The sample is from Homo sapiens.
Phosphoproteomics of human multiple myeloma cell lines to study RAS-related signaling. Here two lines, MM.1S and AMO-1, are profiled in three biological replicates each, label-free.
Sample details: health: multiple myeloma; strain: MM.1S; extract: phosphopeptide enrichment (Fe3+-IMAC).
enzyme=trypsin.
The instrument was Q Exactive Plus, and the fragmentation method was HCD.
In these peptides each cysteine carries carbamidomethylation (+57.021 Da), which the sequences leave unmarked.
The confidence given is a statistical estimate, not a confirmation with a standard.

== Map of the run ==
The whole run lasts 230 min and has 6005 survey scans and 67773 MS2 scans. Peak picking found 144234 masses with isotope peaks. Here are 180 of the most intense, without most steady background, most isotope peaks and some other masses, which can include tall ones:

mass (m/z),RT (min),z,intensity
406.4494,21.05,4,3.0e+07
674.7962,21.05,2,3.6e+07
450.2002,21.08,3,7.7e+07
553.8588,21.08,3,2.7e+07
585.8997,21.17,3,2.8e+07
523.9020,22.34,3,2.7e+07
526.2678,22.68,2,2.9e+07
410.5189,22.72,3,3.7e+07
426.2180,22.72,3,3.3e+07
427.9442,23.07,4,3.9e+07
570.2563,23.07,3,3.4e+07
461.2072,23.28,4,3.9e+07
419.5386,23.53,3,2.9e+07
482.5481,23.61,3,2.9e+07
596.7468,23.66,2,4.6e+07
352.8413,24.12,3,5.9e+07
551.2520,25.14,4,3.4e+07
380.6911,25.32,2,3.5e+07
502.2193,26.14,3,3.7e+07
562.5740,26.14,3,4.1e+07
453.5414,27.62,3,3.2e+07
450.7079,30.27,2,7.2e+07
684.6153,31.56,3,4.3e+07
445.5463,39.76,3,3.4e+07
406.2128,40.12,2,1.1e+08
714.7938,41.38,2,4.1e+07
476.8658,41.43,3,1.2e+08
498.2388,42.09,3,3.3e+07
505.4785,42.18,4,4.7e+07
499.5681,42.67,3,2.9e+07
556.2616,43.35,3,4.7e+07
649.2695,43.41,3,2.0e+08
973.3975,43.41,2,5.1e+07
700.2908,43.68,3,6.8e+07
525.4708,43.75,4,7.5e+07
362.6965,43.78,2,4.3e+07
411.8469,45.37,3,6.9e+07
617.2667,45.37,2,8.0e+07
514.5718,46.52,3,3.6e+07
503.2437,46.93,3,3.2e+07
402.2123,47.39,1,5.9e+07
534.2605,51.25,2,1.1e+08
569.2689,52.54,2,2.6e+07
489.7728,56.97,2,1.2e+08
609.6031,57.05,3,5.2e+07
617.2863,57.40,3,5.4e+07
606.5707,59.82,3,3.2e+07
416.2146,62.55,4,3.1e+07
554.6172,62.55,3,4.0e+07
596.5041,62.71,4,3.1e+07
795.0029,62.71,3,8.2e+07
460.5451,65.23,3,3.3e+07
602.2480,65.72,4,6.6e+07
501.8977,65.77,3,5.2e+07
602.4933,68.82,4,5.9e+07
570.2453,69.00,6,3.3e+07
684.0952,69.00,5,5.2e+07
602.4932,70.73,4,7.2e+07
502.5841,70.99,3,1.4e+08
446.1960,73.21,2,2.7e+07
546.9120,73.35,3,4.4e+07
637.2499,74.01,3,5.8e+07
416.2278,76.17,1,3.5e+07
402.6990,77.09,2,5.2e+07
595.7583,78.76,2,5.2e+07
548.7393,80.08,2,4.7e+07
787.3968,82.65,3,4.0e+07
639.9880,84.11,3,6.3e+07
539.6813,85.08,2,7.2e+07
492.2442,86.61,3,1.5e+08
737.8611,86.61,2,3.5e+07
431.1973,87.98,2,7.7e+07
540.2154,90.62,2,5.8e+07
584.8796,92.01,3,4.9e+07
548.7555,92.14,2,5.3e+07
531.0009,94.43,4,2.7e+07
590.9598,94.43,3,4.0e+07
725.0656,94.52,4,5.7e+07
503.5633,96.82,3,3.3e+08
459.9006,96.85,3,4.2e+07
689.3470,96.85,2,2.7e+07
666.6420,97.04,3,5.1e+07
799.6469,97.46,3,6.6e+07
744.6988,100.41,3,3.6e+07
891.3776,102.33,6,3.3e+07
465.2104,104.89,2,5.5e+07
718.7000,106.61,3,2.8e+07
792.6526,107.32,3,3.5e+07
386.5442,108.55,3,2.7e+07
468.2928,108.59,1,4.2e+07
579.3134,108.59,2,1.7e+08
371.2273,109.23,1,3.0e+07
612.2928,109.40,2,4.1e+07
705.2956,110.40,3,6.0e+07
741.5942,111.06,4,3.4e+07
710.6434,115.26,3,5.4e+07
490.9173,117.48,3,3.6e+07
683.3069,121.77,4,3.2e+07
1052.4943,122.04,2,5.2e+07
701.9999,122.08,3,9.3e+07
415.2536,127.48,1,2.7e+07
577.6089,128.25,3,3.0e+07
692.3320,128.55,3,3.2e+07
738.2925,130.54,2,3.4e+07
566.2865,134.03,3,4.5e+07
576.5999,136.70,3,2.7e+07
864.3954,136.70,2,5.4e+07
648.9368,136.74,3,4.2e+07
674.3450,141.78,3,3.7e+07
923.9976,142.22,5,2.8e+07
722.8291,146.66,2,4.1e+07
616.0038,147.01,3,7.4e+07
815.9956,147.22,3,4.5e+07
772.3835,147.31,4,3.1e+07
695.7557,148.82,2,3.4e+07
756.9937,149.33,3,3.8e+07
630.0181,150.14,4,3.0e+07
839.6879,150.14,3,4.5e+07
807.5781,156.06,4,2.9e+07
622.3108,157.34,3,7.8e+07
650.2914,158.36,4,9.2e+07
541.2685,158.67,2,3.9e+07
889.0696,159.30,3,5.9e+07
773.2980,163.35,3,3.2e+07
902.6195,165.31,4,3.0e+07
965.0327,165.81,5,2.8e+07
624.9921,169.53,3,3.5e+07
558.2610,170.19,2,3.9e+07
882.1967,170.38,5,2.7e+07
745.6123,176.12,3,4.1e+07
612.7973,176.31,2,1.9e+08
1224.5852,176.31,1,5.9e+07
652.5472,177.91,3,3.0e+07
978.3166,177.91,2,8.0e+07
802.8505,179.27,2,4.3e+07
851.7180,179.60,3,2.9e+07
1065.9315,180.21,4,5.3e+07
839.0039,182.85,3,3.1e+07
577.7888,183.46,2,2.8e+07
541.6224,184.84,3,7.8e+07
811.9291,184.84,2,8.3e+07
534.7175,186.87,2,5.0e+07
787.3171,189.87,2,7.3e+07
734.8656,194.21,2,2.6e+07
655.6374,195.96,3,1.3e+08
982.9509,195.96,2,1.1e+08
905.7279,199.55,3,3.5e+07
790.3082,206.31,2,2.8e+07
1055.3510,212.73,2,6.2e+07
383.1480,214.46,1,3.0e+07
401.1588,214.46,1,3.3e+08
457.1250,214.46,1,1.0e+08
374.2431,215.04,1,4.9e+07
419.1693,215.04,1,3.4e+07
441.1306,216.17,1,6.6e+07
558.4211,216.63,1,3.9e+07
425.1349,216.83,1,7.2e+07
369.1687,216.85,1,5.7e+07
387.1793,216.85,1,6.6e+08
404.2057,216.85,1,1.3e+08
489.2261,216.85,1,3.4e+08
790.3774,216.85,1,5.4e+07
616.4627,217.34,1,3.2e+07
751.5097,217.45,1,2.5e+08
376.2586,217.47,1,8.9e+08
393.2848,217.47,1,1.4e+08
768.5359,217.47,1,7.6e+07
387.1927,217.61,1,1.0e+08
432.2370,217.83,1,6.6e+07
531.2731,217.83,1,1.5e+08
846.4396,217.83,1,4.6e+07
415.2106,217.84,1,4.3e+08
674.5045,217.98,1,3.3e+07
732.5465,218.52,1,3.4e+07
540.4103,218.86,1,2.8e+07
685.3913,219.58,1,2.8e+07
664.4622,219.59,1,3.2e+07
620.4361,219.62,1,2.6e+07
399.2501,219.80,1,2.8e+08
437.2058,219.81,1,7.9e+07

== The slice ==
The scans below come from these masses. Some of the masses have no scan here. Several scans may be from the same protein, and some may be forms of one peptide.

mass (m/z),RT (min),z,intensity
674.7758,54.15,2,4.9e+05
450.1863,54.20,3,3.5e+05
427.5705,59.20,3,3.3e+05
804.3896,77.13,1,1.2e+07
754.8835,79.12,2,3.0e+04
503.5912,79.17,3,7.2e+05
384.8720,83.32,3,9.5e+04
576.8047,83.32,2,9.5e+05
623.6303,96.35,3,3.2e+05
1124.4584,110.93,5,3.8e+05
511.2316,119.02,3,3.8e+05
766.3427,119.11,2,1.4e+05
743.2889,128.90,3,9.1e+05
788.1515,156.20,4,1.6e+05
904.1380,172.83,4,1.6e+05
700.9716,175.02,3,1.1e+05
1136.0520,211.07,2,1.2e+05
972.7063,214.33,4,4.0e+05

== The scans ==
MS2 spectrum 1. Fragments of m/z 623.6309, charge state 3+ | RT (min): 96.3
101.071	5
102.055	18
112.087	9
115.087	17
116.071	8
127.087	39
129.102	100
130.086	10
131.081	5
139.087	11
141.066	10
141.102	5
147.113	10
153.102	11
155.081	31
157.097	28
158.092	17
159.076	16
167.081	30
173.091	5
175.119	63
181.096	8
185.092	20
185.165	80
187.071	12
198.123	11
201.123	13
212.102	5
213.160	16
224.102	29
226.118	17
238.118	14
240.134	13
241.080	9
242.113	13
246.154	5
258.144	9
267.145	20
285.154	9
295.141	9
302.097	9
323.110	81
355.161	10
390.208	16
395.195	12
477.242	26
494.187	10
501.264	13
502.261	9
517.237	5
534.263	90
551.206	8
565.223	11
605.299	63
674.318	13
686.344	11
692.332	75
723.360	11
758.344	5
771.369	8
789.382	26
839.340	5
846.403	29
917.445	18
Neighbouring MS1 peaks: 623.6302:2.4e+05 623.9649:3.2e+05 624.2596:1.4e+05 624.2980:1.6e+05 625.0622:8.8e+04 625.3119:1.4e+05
What each peak is: y1+ +R at 175.119; y2+ +A at 246.154; y4+ +GS at 390.208; y5+ +S at 477.242; y6+ +G at 534.263; y7+ +A at 605.299; y8+ +S at 692.332; y9+ +P at 789.382; y9++ at 395.195; y10+ +G at 846.403; y11+ +A at 917.445; b2+ +LV at 213.160; y1-NH3+ at 158.092; y6-NH3+ at 517.237; y8-H2O+ at 674.318; y9-H2O+ at 771.369; a2+ at 185.165; internal GP-CO at 127.087; internal SA-CO at 131.081; internal SA-H2O at 141.066; internal GP at 155.081; internal PS-CO at 157.097; internal SA at 159.076; internal PS-H2O at 167.081; internal PS at 185.092; internal GPS-H2O at 224.102; internal AGP at 226.118; internal KE-H2O at 240.134; internal GPS at 242.113; internal KE at 258.144; Imm-E at 102.055; Imm-R-NH3 at 112.087
Peptide call: LVSS(ph)KEDLAGPSAGSGSAR (confidence 50%); else LVS(ph)SKEDLAGPSAGSGSAR (confidence 50%)
From: Ras-specific guanine nucleotide-releasing factor RalGPS1 (RALGPS1, Q5JS13)

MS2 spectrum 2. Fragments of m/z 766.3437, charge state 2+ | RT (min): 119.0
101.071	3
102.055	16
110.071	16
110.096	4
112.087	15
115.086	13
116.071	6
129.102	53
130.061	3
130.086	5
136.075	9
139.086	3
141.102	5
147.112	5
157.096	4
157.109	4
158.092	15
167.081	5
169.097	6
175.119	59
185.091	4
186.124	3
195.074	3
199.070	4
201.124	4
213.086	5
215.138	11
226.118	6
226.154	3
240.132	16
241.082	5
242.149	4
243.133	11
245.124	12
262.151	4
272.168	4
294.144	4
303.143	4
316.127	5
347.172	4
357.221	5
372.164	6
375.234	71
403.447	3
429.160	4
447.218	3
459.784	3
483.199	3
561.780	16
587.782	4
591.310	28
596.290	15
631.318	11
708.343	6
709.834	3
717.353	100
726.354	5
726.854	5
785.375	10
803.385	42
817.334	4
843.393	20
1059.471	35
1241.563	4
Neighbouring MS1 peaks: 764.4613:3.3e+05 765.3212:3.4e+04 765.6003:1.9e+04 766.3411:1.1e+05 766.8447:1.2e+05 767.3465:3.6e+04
What each peak is: y1+ +R at 175.119; y2+ +S at 262.151; y3+ +L at 375.234; y5+ +TD at 591.310; y7+ +PD at 803.385; y9++ +YR at 561.780; b2+ +LE at 243.133; y1-H2O+ at 157.109; y1-NH3+ at 158.092; y2-NH3+ at 245.124; y3-H2O+ at 357.221; y7-H2O+ at 785.375; y10-H3PO4++ at 596.290; b5-H3PO4+ at 631.318; b7-H3PO4+ at 843.393; b9-H3PO4+ at 1059.471; a2+ at 215.138; precursor-H3PO4++ at 717.353; internal PD-CO at 185.091; internal LS at 201.124; internal PD at 213.086; internal PDTD at 429.160; Imm-E at 102.055; Imm-R-NH3 at 112.087; Imm-Y at 136.075
Peptide call: LES(ph)YRPDTDLSR (confidence 99%)
From: Cyclin-Y (CCNY, Q8ND76)

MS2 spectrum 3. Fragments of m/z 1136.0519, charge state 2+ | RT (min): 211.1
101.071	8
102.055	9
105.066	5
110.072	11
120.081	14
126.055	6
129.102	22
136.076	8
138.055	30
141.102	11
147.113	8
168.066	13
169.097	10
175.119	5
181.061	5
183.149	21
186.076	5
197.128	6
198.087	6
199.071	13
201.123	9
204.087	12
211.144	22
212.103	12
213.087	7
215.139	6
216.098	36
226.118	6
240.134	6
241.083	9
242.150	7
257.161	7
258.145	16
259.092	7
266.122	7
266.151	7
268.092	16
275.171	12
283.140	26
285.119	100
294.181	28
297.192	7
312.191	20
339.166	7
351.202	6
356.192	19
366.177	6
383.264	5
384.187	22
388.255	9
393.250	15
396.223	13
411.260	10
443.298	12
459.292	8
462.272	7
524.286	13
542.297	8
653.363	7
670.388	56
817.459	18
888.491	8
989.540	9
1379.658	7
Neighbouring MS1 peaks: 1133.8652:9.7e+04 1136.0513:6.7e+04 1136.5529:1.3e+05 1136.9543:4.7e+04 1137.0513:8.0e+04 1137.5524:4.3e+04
What each peak is: y1+ +K at 147.113; y2+ +Q at 275.171; y3+ +L at 388.255; y4+ +A at 459.292; y6+ +PN at 670.388; y7+ +F at 817.459; y8+ +A at 888.491; y9+ +T at 989.540; b2+ +SQ at 216.098; y1-H2O+ at 129.102; y2-H2O+ at 257.161; y2-NH3+ at 258.145; y6-NH3+ at 653.363; b2-H2O+ at 198.087; b2-NH3+ at 199.071; b3-H2O+ at 285.119; b4-H2O+ at 384.187; internal PL-CO at 183.149; internal VP at 197.128; internal PL at 211.144; internal PN at 212.103; internal LQ at 242.150; internal PNA at 283.140; internal PNAL at 396.223; internal PNALQ at 524.286; Imm-Q at 101.071; Imm-F at 120.081
Peptide call: SQSVPLT(ph)VMMQTAFPNALQK (confidence 55%); else SQS(ph)VPLTVMMQTAFPNALQK (confidence 45%)
From: DNA-binding protein RFX7 (RFX7, Q2KHR2)

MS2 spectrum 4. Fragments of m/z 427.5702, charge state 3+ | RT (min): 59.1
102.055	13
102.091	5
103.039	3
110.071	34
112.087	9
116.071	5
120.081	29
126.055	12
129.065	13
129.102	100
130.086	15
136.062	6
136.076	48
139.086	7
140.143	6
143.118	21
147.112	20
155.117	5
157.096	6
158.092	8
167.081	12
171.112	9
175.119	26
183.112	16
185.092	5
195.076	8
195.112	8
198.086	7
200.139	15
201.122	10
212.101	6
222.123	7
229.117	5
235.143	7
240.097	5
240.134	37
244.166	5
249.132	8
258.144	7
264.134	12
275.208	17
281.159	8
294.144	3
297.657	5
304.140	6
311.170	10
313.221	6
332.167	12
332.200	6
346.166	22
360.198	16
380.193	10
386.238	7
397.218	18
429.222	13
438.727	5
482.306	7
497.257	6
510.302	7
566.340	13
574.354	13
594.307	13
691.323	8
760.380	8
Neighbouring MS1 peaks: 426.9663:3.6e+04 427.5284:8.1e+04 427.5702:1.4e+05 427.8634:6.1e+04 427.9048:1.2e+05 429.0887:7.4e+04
What each peak is: y1+ +K at 147.112; y2+ +K at 275.208; y5+ +GIE at 574.354; b2+ +KA at 200.139; y1-H2O+ at 129.102; y1-NH3+ at 130.086; y3-H2O+ at 386.238; b2-NH3+ at 183.112; b4-H3PO4+ at 397.218; b5-H3PO4+ at 510.302; Imm-E at 102.055
Peptide call: KAS(ph)QLVGIEKK (confidence 99%)
From: Ubiquitin-conjugating enzyme E2 T (UBE2T, Q9NPD8)

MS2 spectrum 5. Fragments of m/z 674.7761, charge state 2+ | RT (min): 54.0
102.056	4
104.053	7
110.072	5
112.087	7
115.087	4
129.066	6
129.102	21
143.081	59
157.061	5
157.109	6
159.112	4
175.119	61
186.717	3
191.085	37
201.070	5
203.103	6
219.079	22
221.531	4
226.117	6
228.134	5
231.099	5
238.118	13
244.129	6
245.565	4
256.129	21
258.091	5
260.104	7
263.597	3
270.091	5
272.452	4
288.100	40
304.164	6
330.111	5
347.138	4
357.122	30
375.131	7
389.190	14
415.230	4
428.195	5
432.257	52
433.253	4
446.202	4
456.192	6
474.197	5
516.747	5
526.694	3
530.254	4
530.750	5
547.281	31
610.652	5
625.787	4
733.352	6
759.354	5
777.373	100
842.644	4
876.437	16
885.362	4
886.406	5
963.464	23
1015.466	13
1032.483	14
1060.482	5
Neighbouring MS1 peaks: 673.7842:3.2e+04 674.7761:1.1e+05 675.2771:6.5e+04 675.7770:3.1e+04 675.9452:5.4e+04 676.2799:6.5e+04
What each peak is: y1+ +R at 175.119; y2+ +E at 304.164; y3+ +K at 432.257; y4+ +D at 547.281; y6+ +TE at 777.373; y6++ at 389.190; y7+ +V at 876.437; y8+ +S at 963.464; b2+ +SM at 219.079; y1-H2O+ at 157.109; y3-NH3+ at 415.230; y4-NH3+ at 530.254; y9-H3PO4++ at 516.747; b2-H2O+ at 201.070; b3-H3PO4+ at 288.100; b4-H3PO4+ at 375.131; b5-H3PO4+ at 474.197; a2+ at 191.085; precursor-H3PO4++ at 625.787; internal TE-CO at 203.103; internal TE at 231.099; internal DK at 244.129; Imm-E at 102.056; Imm-M at 104.053; Imm-R-NH3 at 112.087
Peptide call: SMS(ph)SVTEDKER (confidence 98%)
From: Krev interaction trapped protein 1 (KRIT1, O00522)

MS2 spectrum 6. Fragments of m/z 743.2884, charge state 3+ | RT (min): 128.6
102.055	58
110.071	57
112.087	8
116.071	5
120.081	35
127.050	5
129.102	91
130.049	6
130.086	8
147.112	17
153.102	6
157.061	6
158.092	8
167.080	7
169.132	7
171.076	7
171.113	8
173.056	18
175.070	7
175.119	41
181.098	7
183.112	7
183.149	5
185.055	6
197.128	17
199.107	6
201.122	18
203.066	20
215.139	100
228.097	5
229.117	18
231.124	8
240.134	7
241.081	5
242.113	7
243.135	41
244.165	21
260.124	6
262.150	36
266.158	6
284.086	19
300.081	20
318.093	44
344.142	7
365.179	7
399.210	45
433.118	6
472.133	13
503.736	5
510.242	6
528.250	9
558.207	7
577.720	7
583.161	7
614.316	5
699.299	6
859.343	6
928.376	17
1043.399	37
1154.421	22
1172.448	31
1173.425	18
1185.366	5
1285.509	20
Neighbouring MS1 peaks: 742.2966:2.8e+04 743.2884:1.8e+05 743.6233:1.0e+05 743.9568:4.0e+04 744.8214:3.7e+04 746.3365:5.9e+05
What each peak is: y1+ +R at 175.119; y2+ +S at 262.150; y3+ +H at 399.210; y4+ +E at 528.250; y7+ +DSE at 859.343; b2+ +LE at 243.135; y1-NH3+ at 158.092; y4-H2O+ at 510.242; y8-H3PO4+ at 928.376; y9-H3PO4+ at 1043.399; y10-H3PO4+ at 1172.448; y11-H3PO4+ at 1285.509; a2+ at 215.139; internal GD at 173.056; internal DS-CO at 175.070; internal DS-H2O at 185.055; internal DL-CO at 201.122; internal DS at 203.066; internal DL at 229.117; internal DSD-H2O at 300.081; internal DSD at 318.093; internal DDL at 344.142; internal DSDD at 433.118; Imm-E at 102.055; Imm-H at 110.071; Imm-R-NH3 at 112.087
Peptide call: LEGDSDDLLEDS(ph)DSEEHSR (confidence 80%); else LEGDSDDLLEDSDS(ph)EEHSR (confidence 15%)
From: Dual E2 ubiquitin-conjugating enzyme/E3 ubiquitin-protein ligase BIRC6 (BIRC6, Q9NR09)

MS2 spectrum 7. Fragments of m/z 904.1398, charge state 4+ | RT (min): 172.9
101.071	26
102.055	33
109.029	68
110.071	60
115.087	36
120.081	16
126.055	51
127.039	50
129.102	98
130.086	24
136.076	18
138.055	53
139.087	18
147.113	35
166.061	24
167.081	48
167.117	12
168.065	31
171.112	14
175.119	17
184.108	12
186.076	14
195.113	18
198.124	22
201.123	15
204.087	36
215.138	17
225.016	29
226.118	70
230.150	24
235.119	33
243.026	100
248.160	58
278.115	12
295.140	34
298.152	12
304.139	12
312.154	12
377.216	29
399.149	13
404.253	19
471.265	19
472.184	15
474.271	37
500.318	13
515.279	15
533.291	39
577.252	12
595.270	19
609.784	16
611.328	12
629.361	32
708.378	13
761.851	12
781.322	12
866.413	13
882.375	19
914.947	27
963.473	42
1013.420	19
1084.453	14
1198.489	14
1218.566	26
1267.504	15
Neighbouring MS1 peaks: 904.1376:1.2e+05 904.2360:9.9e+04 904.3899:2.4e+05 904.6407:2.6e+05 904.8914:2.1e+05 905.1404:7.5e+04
What each peak is: y1+ +K at 147.113; y2+ +T at 248.160; y4+ +GV at 404.253; y5+ +E at 533.291; y11+ at 1218.566; y11++ at 609.784; b5+ at 595.270; b8+ +GTE at 882.375; b9+ +M at 1013.420; b10+ +A at 1084.453; b11+ +N at 1198.489; y1-H2O+ at 129.102; y1-NH3+ at 130.086; y2-H2O+ at 230.150; y5-H2O+ at 515.279; y16-H3PO4++ at 866.413; y17-H3PO4++ at 914.947; y18-H3PO4++ at 963.473; b5-H2O+ at 577.252; b12-H3PO4+ at 1267.504; a2+ at 171.112; internal PCDV at 472.184; Imm-Q at 101.071; Imm-E at 102.055; Imm-H at 110.071
Peptide call: TPQMHGTEMANS(ph)PQPPPLS(ph)PHPCDVVDEGVTK (confidence 90%)
From: Mediator of RNA polymerase II transcription subunit 13 (MED13, Q9UHV7)

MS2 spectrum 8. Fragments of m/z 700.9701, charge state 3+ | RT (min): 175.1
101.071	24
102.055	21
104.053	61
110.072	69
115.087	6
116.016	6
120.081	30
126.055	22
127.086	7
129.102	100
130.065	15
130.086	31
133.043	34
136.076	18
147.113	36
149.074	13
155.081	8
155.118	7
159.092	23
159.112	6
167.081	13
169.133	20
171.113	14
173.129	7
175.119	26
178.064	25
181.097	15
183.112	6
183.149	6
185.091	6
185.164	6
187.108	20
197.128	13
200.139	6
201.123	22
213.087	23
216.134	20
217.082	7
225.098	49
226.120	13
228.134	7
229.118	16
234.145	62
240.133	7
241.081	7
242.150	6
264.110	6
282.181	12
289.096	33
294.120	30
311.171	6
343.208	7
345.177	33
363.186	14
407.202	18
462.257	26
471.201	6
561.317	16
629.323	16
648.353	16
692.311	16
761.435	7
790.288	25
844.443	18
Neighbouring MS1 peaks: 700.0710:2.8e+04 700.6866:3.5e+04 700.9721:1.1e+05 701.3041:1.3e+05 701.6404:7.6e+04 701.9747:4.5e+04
What each peak is: y1+ +K at 147.113; y2+ +S at 234.145; y3+ +E at 363.186; y4+ +V at 462.257; y5+ +V at 561.317; y6+ +S at 648.353; y7+ +L at 761.435; b2+ +SH at 225.098; b7+ at 790.288; y1-H2O+ at 129.102; y1-NH3+ at 130.086; y2-H2O+ at 216.134; y3-H2O+ at 345.177; b3-H3PO4+ at 294.120; b4-H3PO4+ at 407.202; b7-H3PO4+ at 692.311; internal SV-CO at 159.112; internal LG at 171.113; internal LS-CO at 173.129; internal LS-H2O at 183.112; internal SV at 187.108; internal LS at 201.123; internal ES at 217.082; internal VE at 229.118; internal QL at 242.150; internal CQ at 289.096; Imm-Q at 101.071; Imm-E at 102.055; Imm-M at 104.053; Imm-H at 110.072; Imm-C(cam) at 133.043
Peptide call: SHS(ph)LGNNMMCQLSVVESK (confidence 95%); else S(ph)HSLGNNMMCQLSVVESK (confidence 5%)
From: Ras-specific guanine nucleotide-releasing factor RalGPS1 (RALGPS1, Q5JS13)

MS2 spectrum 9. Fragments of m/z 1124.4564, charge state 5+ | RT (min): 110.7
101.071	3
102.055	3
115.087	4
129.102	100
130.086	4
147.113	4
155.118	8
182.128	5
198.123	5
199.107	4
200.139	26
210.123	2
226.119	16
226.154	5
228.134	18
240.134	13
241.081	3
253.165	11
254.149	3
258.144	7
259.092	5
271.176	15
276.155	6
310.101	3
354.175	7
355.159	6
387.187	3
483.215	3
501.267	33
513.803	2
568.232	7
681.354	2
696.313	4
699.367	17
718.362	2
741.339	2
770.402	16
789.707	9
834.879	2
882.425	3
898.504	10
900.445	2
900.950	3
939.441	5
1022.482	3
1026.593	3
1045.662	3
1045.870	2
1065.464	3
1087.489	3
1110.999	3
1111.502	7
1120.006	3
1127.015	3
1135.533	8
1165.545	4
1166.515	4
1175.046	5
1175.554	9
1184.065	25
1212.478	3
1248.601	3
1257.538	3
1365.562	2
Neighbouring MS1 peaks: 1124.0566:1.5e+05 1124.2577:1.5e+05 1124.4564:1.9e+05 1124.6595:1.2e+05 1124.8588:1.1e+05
What each peak is: nothing assigned
Peptide call: no reliable match

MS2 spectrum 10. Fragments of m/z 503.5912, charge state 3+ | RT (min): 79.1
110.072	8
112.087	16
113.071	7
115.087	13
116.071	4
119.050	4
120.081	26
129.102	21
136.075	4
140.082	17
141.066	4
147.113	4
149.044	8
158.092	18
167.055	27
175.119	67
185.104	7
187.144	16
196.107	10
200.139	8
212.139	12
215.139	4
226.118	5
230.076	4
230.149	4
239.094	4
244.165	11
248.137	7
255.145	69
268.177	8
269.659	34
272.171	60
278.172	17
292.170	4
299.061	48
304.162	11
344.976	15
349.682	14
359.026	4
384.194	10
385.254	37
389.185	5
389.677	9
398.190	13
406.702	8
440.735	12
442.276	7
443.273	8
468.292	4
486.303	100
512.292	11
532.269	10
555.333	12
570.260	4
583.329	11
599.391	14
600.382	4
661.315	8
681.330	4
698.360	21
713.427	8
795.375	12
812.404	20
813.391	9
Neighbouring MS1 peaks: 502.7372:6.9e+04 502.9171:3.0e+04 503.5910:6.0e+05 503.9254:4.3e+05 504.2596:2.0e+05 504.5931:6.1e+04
What each peak is: y1+ +R at 175.119; y2+ +P at 272.171; y3+ +L at 385.254; y4+ +T at 486.303; y5+ +L at 599.391; y6+ +N at 713.427; b4+ at 443.273; y1-NH3+ at 158.092; y2-NH3+ at 255.145; y4-H2O+ at 468.292; b2-NH3+ at 268.177; b5-H3PO4+ at 512.292; b6-H3PO4+ at 583.329; b6-H3PO4++ at 292.170; b7-H3PO4+ at 698.360; b7-H3PO4++ at 349.682; b8-H3PO4+ at 812.404; b8-H3PO4++ at 406.702; internal LT-CO at 187.144; internal LT at 215.139; internal DN at 230.076; Imm-R-NH3 at 112.087
Peptide call: KRSAS(ph)ADNLTLPR (confidence 95%)
From: Cyclin-Y (CCNY, Q8ND76)

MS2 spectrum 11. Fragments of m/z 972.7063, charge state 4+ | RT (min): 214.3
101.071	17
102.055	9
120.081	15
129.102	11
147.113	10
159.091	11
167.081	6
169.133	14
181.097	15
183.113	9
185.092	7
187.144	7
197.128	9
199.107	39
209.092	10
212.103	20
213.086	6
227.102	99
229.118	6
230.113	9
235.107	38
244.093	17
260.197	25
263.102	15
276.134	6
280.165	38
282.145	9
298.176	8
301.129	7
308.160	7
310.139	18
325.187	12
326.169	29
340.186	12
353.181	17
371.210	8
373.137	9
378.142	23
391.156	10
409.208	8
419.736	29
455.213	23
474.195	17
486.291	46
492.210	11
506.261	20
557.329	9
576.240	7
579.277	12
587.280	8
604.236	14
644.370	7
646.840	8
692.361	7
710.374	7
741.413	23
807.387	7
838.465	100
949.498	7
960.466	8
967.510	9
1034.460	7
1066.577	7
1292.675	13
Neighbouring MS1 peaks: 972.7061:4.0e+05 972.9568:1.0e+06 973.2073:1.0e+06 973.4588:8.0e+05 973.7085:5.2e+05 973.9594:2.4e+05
What each peak is: y1+ +K at 147.113; y2+ +L at 260.197; y4+ +PE at 486.291; y5+ +A at 557.329; y7+ +PS at 741.413; y7++ at 371.210; y8+ +P at 838.465; y8++ at 419.736; y9+ +E at 967.510; y10+ +V at 1066.577; y12+ +PE at 1292.675; y12++ at 646.840; b2+ +DF at 263.102; b4+ +QT at 492.210; b8+ at 1034.460; y1-H2O+ at 129.102; y9-H2O+ at 949.498; b4-H2O+ at 474.195; b5-H2O+ at 587.280; a2+ at 235.107; internal PS-H2O at 167.081; internal PV-CO at 169.133; internal PS at 185.092; internal PV at 197.128; internal EP-CO at 199.107; internal EP-H2O at 209.092; internal QT-H2O at 212.103; internal EP at 227.102; internal EV at 229.118; internal QT at 230.113; internal EN at 244.093; internal FQ at 276.134; internal PPS at 282.145; internal NW at 301.129; internal EPV-H2O at 308.160; internal EPV at 326.169; internal PEL at 340.186; internal PPSA at 353.181; internal NEE at 373.137; internal PVT(ph) at 378.142; internal EEPV at 455.213; internal PPSAPE at 579.277; internal PVT(ph)PE at 604.236; Imm-Q at 101.071; Imm-E at 102.055; Imm-F at 120.081; Imm-W at 159.091
Peptide call: DFQTLENWMLQTLNEEPVT(ph)PEPEVEPPSAPELK (confidence 65%); else DFQTLENWMLQT(ph)LNEEPVTPEPEVEPPSAPELK (confidence 25%)
From: Thioredoxin domain-containing protein 5 (TXNDC5, Q8NBS9)

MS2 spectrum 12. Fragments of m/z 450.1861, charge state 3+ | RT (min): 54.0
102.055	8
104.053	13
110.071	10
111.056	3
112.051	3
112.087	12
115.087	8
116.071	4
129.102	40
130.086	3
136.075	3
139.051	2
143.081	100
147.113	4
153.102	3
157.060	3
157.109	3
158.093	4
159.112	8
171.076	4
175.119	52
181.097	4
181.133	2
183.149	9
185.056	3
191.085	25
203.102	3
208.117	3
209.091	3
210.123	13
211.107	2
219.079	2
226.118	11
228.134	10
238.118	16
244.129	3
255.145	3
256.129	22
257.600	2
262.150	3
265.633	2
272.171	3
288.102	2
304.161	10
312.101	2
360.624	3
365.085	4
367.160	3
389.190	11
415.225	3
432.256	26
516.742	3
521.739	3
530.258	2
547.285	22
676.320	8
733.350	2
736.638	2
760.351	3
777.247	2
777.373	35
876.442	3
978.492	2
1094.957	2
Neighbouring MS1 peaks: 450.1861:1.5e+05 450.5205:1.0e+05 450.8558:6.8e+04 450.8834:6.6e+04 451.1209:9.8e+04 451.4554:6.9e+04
Same neutral mass as scan 5, at another charge and at about the same time. Recurring here: that scan's b2+, y1+, y2+, y3+, y4+, y6+, y6++ and y7+.
What each peak is: y1+ +R at 175.119; y2+ +E at 304.161; y3+ +K at 432.256; y4+ +D at 547.285; y5+ +E at 676.320; y6+ +T at 777.373; y6++ at 389.190; y7+ +V at 876.442; b2+ +SM at 219.079; y1-H2O+ at 157.109; y1-NH3+ at 158.093; y3-NH3+ at 415.225; y3-NH3++ at 208.117; y4-NH3+ at 530.258; y4-NH3++ at 265.633; y6-NH3+ at 760.351; b3-H3PO4+ at 288.102; a2+ at 191.085; Imm-E at 102.055; Imm-M at 104.053; Imm-R-NH3 at 112.087
Peptide call: SMS(ph)SVTEDKER (confidence 90%)
From: Krev interaction trapped protein 1 (KRIT1, O00522)

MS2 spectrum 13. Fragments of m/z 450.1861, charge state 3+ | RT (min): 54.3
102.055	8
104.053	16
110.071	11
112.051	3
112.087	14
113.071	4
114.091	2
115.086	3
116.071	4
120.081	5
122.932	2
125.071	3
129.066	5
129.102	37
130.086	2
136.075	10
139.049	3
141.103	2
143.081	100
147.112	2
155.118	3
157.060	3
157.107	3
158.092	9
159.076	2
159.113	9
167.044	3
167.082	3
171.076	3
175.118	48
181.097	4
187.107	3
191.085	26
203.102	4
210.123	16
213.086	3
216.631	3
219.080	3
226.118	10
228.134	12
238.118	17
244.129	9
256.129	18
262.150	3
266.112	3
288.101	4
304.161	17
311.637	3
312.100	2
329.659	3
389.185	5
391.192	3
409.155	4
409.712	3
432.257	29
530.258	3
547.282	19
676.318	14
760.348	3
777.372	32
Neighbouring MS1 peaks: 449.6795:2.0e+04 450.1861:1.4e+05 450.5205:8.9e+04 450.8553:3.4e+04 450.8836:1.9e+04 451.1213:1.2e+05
Same precursor as scan 12 and at about the same time. Shared peaks include that scan's b2+, y1+, y2+, y3+, y4+, y5+, y6+ and y6++.
What each peak is: y1+ +R at 175.118; y2+ +E at 304.161; y3+ +K at 432.257; y3++ at 216.631; y4+ +D at 547.282; y5+ +E at 676.318; y6+ +T at 777.372; y6++ at 389.185; b2+ +SM at 219.080; y1-H2O+ at 157.107; y1-NH3+ at 158.092; y4-NH3+ at 530.258; y5-H2O++ at 329.659; y6-NH3+ at 760.348; b3-H3PO4+ at 288.101; a2+ at 191.085; Imm-E at 102.055; Imm-M at 104.053; Imm-R-NH3 at 112.087
Peptide call: SMS(ph)SVTEDKER (confidence 70%); else S(ph)MSSVTEDKER (confidence 15%); else SMSS(ph)VTEDKER (confidence 10%)
From: Krev interaction trapped protein 1 (KRIT1, O00522)

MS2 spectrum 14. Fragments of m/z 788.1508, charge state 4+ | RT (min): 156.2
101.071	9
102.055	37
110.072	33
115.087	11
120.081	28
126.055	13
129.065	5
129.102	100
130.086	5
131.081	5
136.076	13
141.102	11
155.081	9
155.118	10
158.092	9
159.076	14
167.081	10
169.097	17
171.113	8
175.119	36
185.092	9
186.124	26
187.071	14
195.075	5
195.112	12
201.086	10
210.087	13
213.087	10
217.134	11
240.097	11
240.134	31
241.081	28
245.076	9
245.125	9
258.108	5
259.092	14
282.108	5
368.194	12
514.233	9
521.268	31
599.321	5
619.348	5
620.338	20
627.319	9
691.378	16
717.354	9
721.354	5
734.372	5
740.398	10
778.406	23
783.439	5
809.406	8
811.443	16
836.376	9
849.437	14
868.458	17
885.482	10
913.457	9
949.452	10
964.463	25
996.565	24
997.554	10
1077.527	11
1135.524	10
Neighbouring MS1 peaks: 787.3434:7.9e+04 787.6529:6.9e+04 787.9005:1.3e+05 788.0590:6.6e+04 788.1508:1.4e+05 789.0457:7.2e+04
What each peak is: y1+ +R at 175.119; y5+ at 521.268; y6+ +V at 620.338; y7+ +A at 691.378; y8+ +S at 778.406; y9+ +A at 849.437; y10+ +D at 964.463; b4+ at 514.233; b5+ +I at 627.319; b6+ +L at 740.398; b7+ +A at 811.443; b8+ +G at 868.458; b9+ +K at 996.565; y1-NH3+ at 158.092; y2-NH3+ at 245.125; b17-NH3++ at 913.457; internal PAA at 240.134; internal PAAQ at 368.194; Imm-Q at 101.071; Imm-E at 102.055
Peptide call: NNREILAGKPAAQKS(ph)PSDLLDASAVSATSR isolated at M+2 (confidence 70%); else NNREILAGKPAAQKSPS(ph)DLLDASAVSATSR isolated at M+2 (confidence 15%); else another sequence or form (confidence 15%)
From: Syntaxin-10 (STX10, O60499)

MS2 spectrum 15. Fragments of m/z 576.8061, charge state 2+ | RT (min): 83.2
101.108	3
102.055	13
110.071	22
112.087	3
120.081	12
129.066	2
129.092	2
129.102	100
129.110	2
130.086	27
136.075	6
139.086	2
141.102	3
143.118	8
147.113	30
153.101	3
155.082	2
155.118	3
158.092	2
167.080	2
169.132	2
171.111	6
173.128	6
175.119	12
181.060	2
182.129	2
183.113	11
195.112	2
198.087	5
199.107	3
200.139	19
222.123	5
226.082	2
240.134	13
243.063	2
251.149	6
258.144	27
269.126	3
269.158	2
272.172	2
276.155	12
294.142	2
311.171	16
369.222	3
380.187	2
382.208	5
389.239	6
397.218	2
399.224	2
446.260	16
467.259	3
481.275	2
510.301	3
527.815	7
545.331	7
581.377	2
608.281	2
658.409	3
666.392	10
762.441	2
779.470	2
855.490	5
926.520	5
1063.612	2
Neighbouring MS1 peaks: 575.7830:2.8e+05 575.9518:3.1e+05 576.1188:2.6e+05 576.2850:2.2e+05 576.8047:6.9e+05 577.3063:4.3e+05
Relative to scan 4, this peptide measures about 128.09 Da lighter. Recurring here: that scan's b2+ and y1+. Shifted by that mass: scan 4's y5+ to 446.260 (y4+ here).
What each peak is: y1+ +K at 147.113; y2+ +E at 276.155; y3+ +I at 389.239; y4+ +G at 446.260; y5+ +V at 545.331; y6+ +L at 658.409; b2+ +KA at 200.139; b5+ +S(ph)QL at 608.281; y1-H2O+ at 129.102; y1-NH3+ at 130.086; y2-H2O+ at 258.144; y8-H3PO4+ at 855.490; b2-H2O+ at 182.129; b2-NH3+ at 183.113; b3-H3PO4+ at 269.158; b4-H3PO4+ at 397.218; b5-H3PO4+ at 510.301; b7-H3PO4+ at 666.392; b8-H3PO4+ at 779.470; a1+ at 101.108; precursor-H3PO4++ at 527.815; internal GI-CO at 143.118; internal GI at 171.111; internal VGIE at 399.224; Imm-E at 102.055
Peptide call: KAS(ph)QLVGIEK (confidence 99%)
From: Ubiquitin-conjugating enzyme E2 T (UBE2T, Q9NPD8)

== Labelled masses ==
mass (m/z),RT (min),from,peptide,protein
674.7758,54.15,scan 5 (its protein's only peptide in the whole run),SMS(ph)SVTEDKER,KRIT1 (rests on one peptide)
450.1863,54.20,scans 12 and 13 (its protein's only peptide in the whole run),SMS(ph)SVTEDKER,KRIT1 (rests on one peptide)
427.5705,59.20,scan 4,KAS(ph)QLVGIEKK,UBE2T
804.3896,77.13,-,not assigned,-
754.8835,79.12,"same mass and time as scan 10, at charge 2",KRSAS(ph)ADNLTLPR,CCNY
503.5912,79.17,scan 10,KRSAS(ph)ADNLTLPR,CCNY
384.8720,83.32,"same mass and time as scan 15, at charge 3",KAS(ph)QLVGIEK,UBE2T
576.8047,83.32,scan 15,KAS(ph)QLVGIEK,UBE2T
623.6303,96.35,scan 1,LVSS(ph)KEDLAGPSAGSGSAR (site uncertain),RALGPS1
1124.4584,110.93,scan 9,not assigned,-
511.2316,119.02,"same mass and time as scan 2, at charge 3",LES(ph)YRPDTDLSR,CCNY
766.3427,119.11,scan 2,LES(ph)YRPDTDLSR,CCNY
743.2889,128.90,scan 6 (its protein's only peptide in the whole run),LEGDSDDLLEDS(ph)DSEEHSR (site uncertain),BIRC6 (rests on one peptide)
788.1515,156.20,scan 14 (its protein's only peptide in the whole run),NNREILAGKPAAQKS(ph)PSDLLDASAVSATSR isolated at M+2 (site uncertain),STX10 (rests on one peptide)
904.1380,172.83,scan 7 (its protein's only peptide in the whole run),TPQMHGTEMANS(ph)PQPPPLS(ph)PHPCDVVDEGVTK,MED13 (rests on one peptide)
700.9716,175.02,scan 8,SHS(ph)LGNNMMCQLSVVESK (site uncertain),RALGPS1
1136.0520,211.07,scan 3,SQSVPLT(ph)VMMQTAFPNALQK (site uncertain),RFX7
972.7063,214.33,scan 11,DFQTLENWMLQTLNEEPVT(ph)PEPEVEPPSAPELK (site uncertain),TXNDC5

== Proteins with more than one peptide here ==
- Scans 1 and 8: 2 peptides of Ras-specific guanine nucleotide-releasing factor RalGPS1 (RALGPS1, Q5JS13). These scans cover residues 295-313 and 340-357 of its 557 residues.
- Scans 2 and 10: 2 peptides of Cyclin-Y (CCNY, Q8ND76). These scans cover residues 23-34 and 322-334 of its 341 residues.
- Scans 4 and 15: 2 peptides of Ubiquitin-conjugating enzyme E2 T (UBE2T, Q9NPD8). These scans cover residues 182-192 of its 197 residues.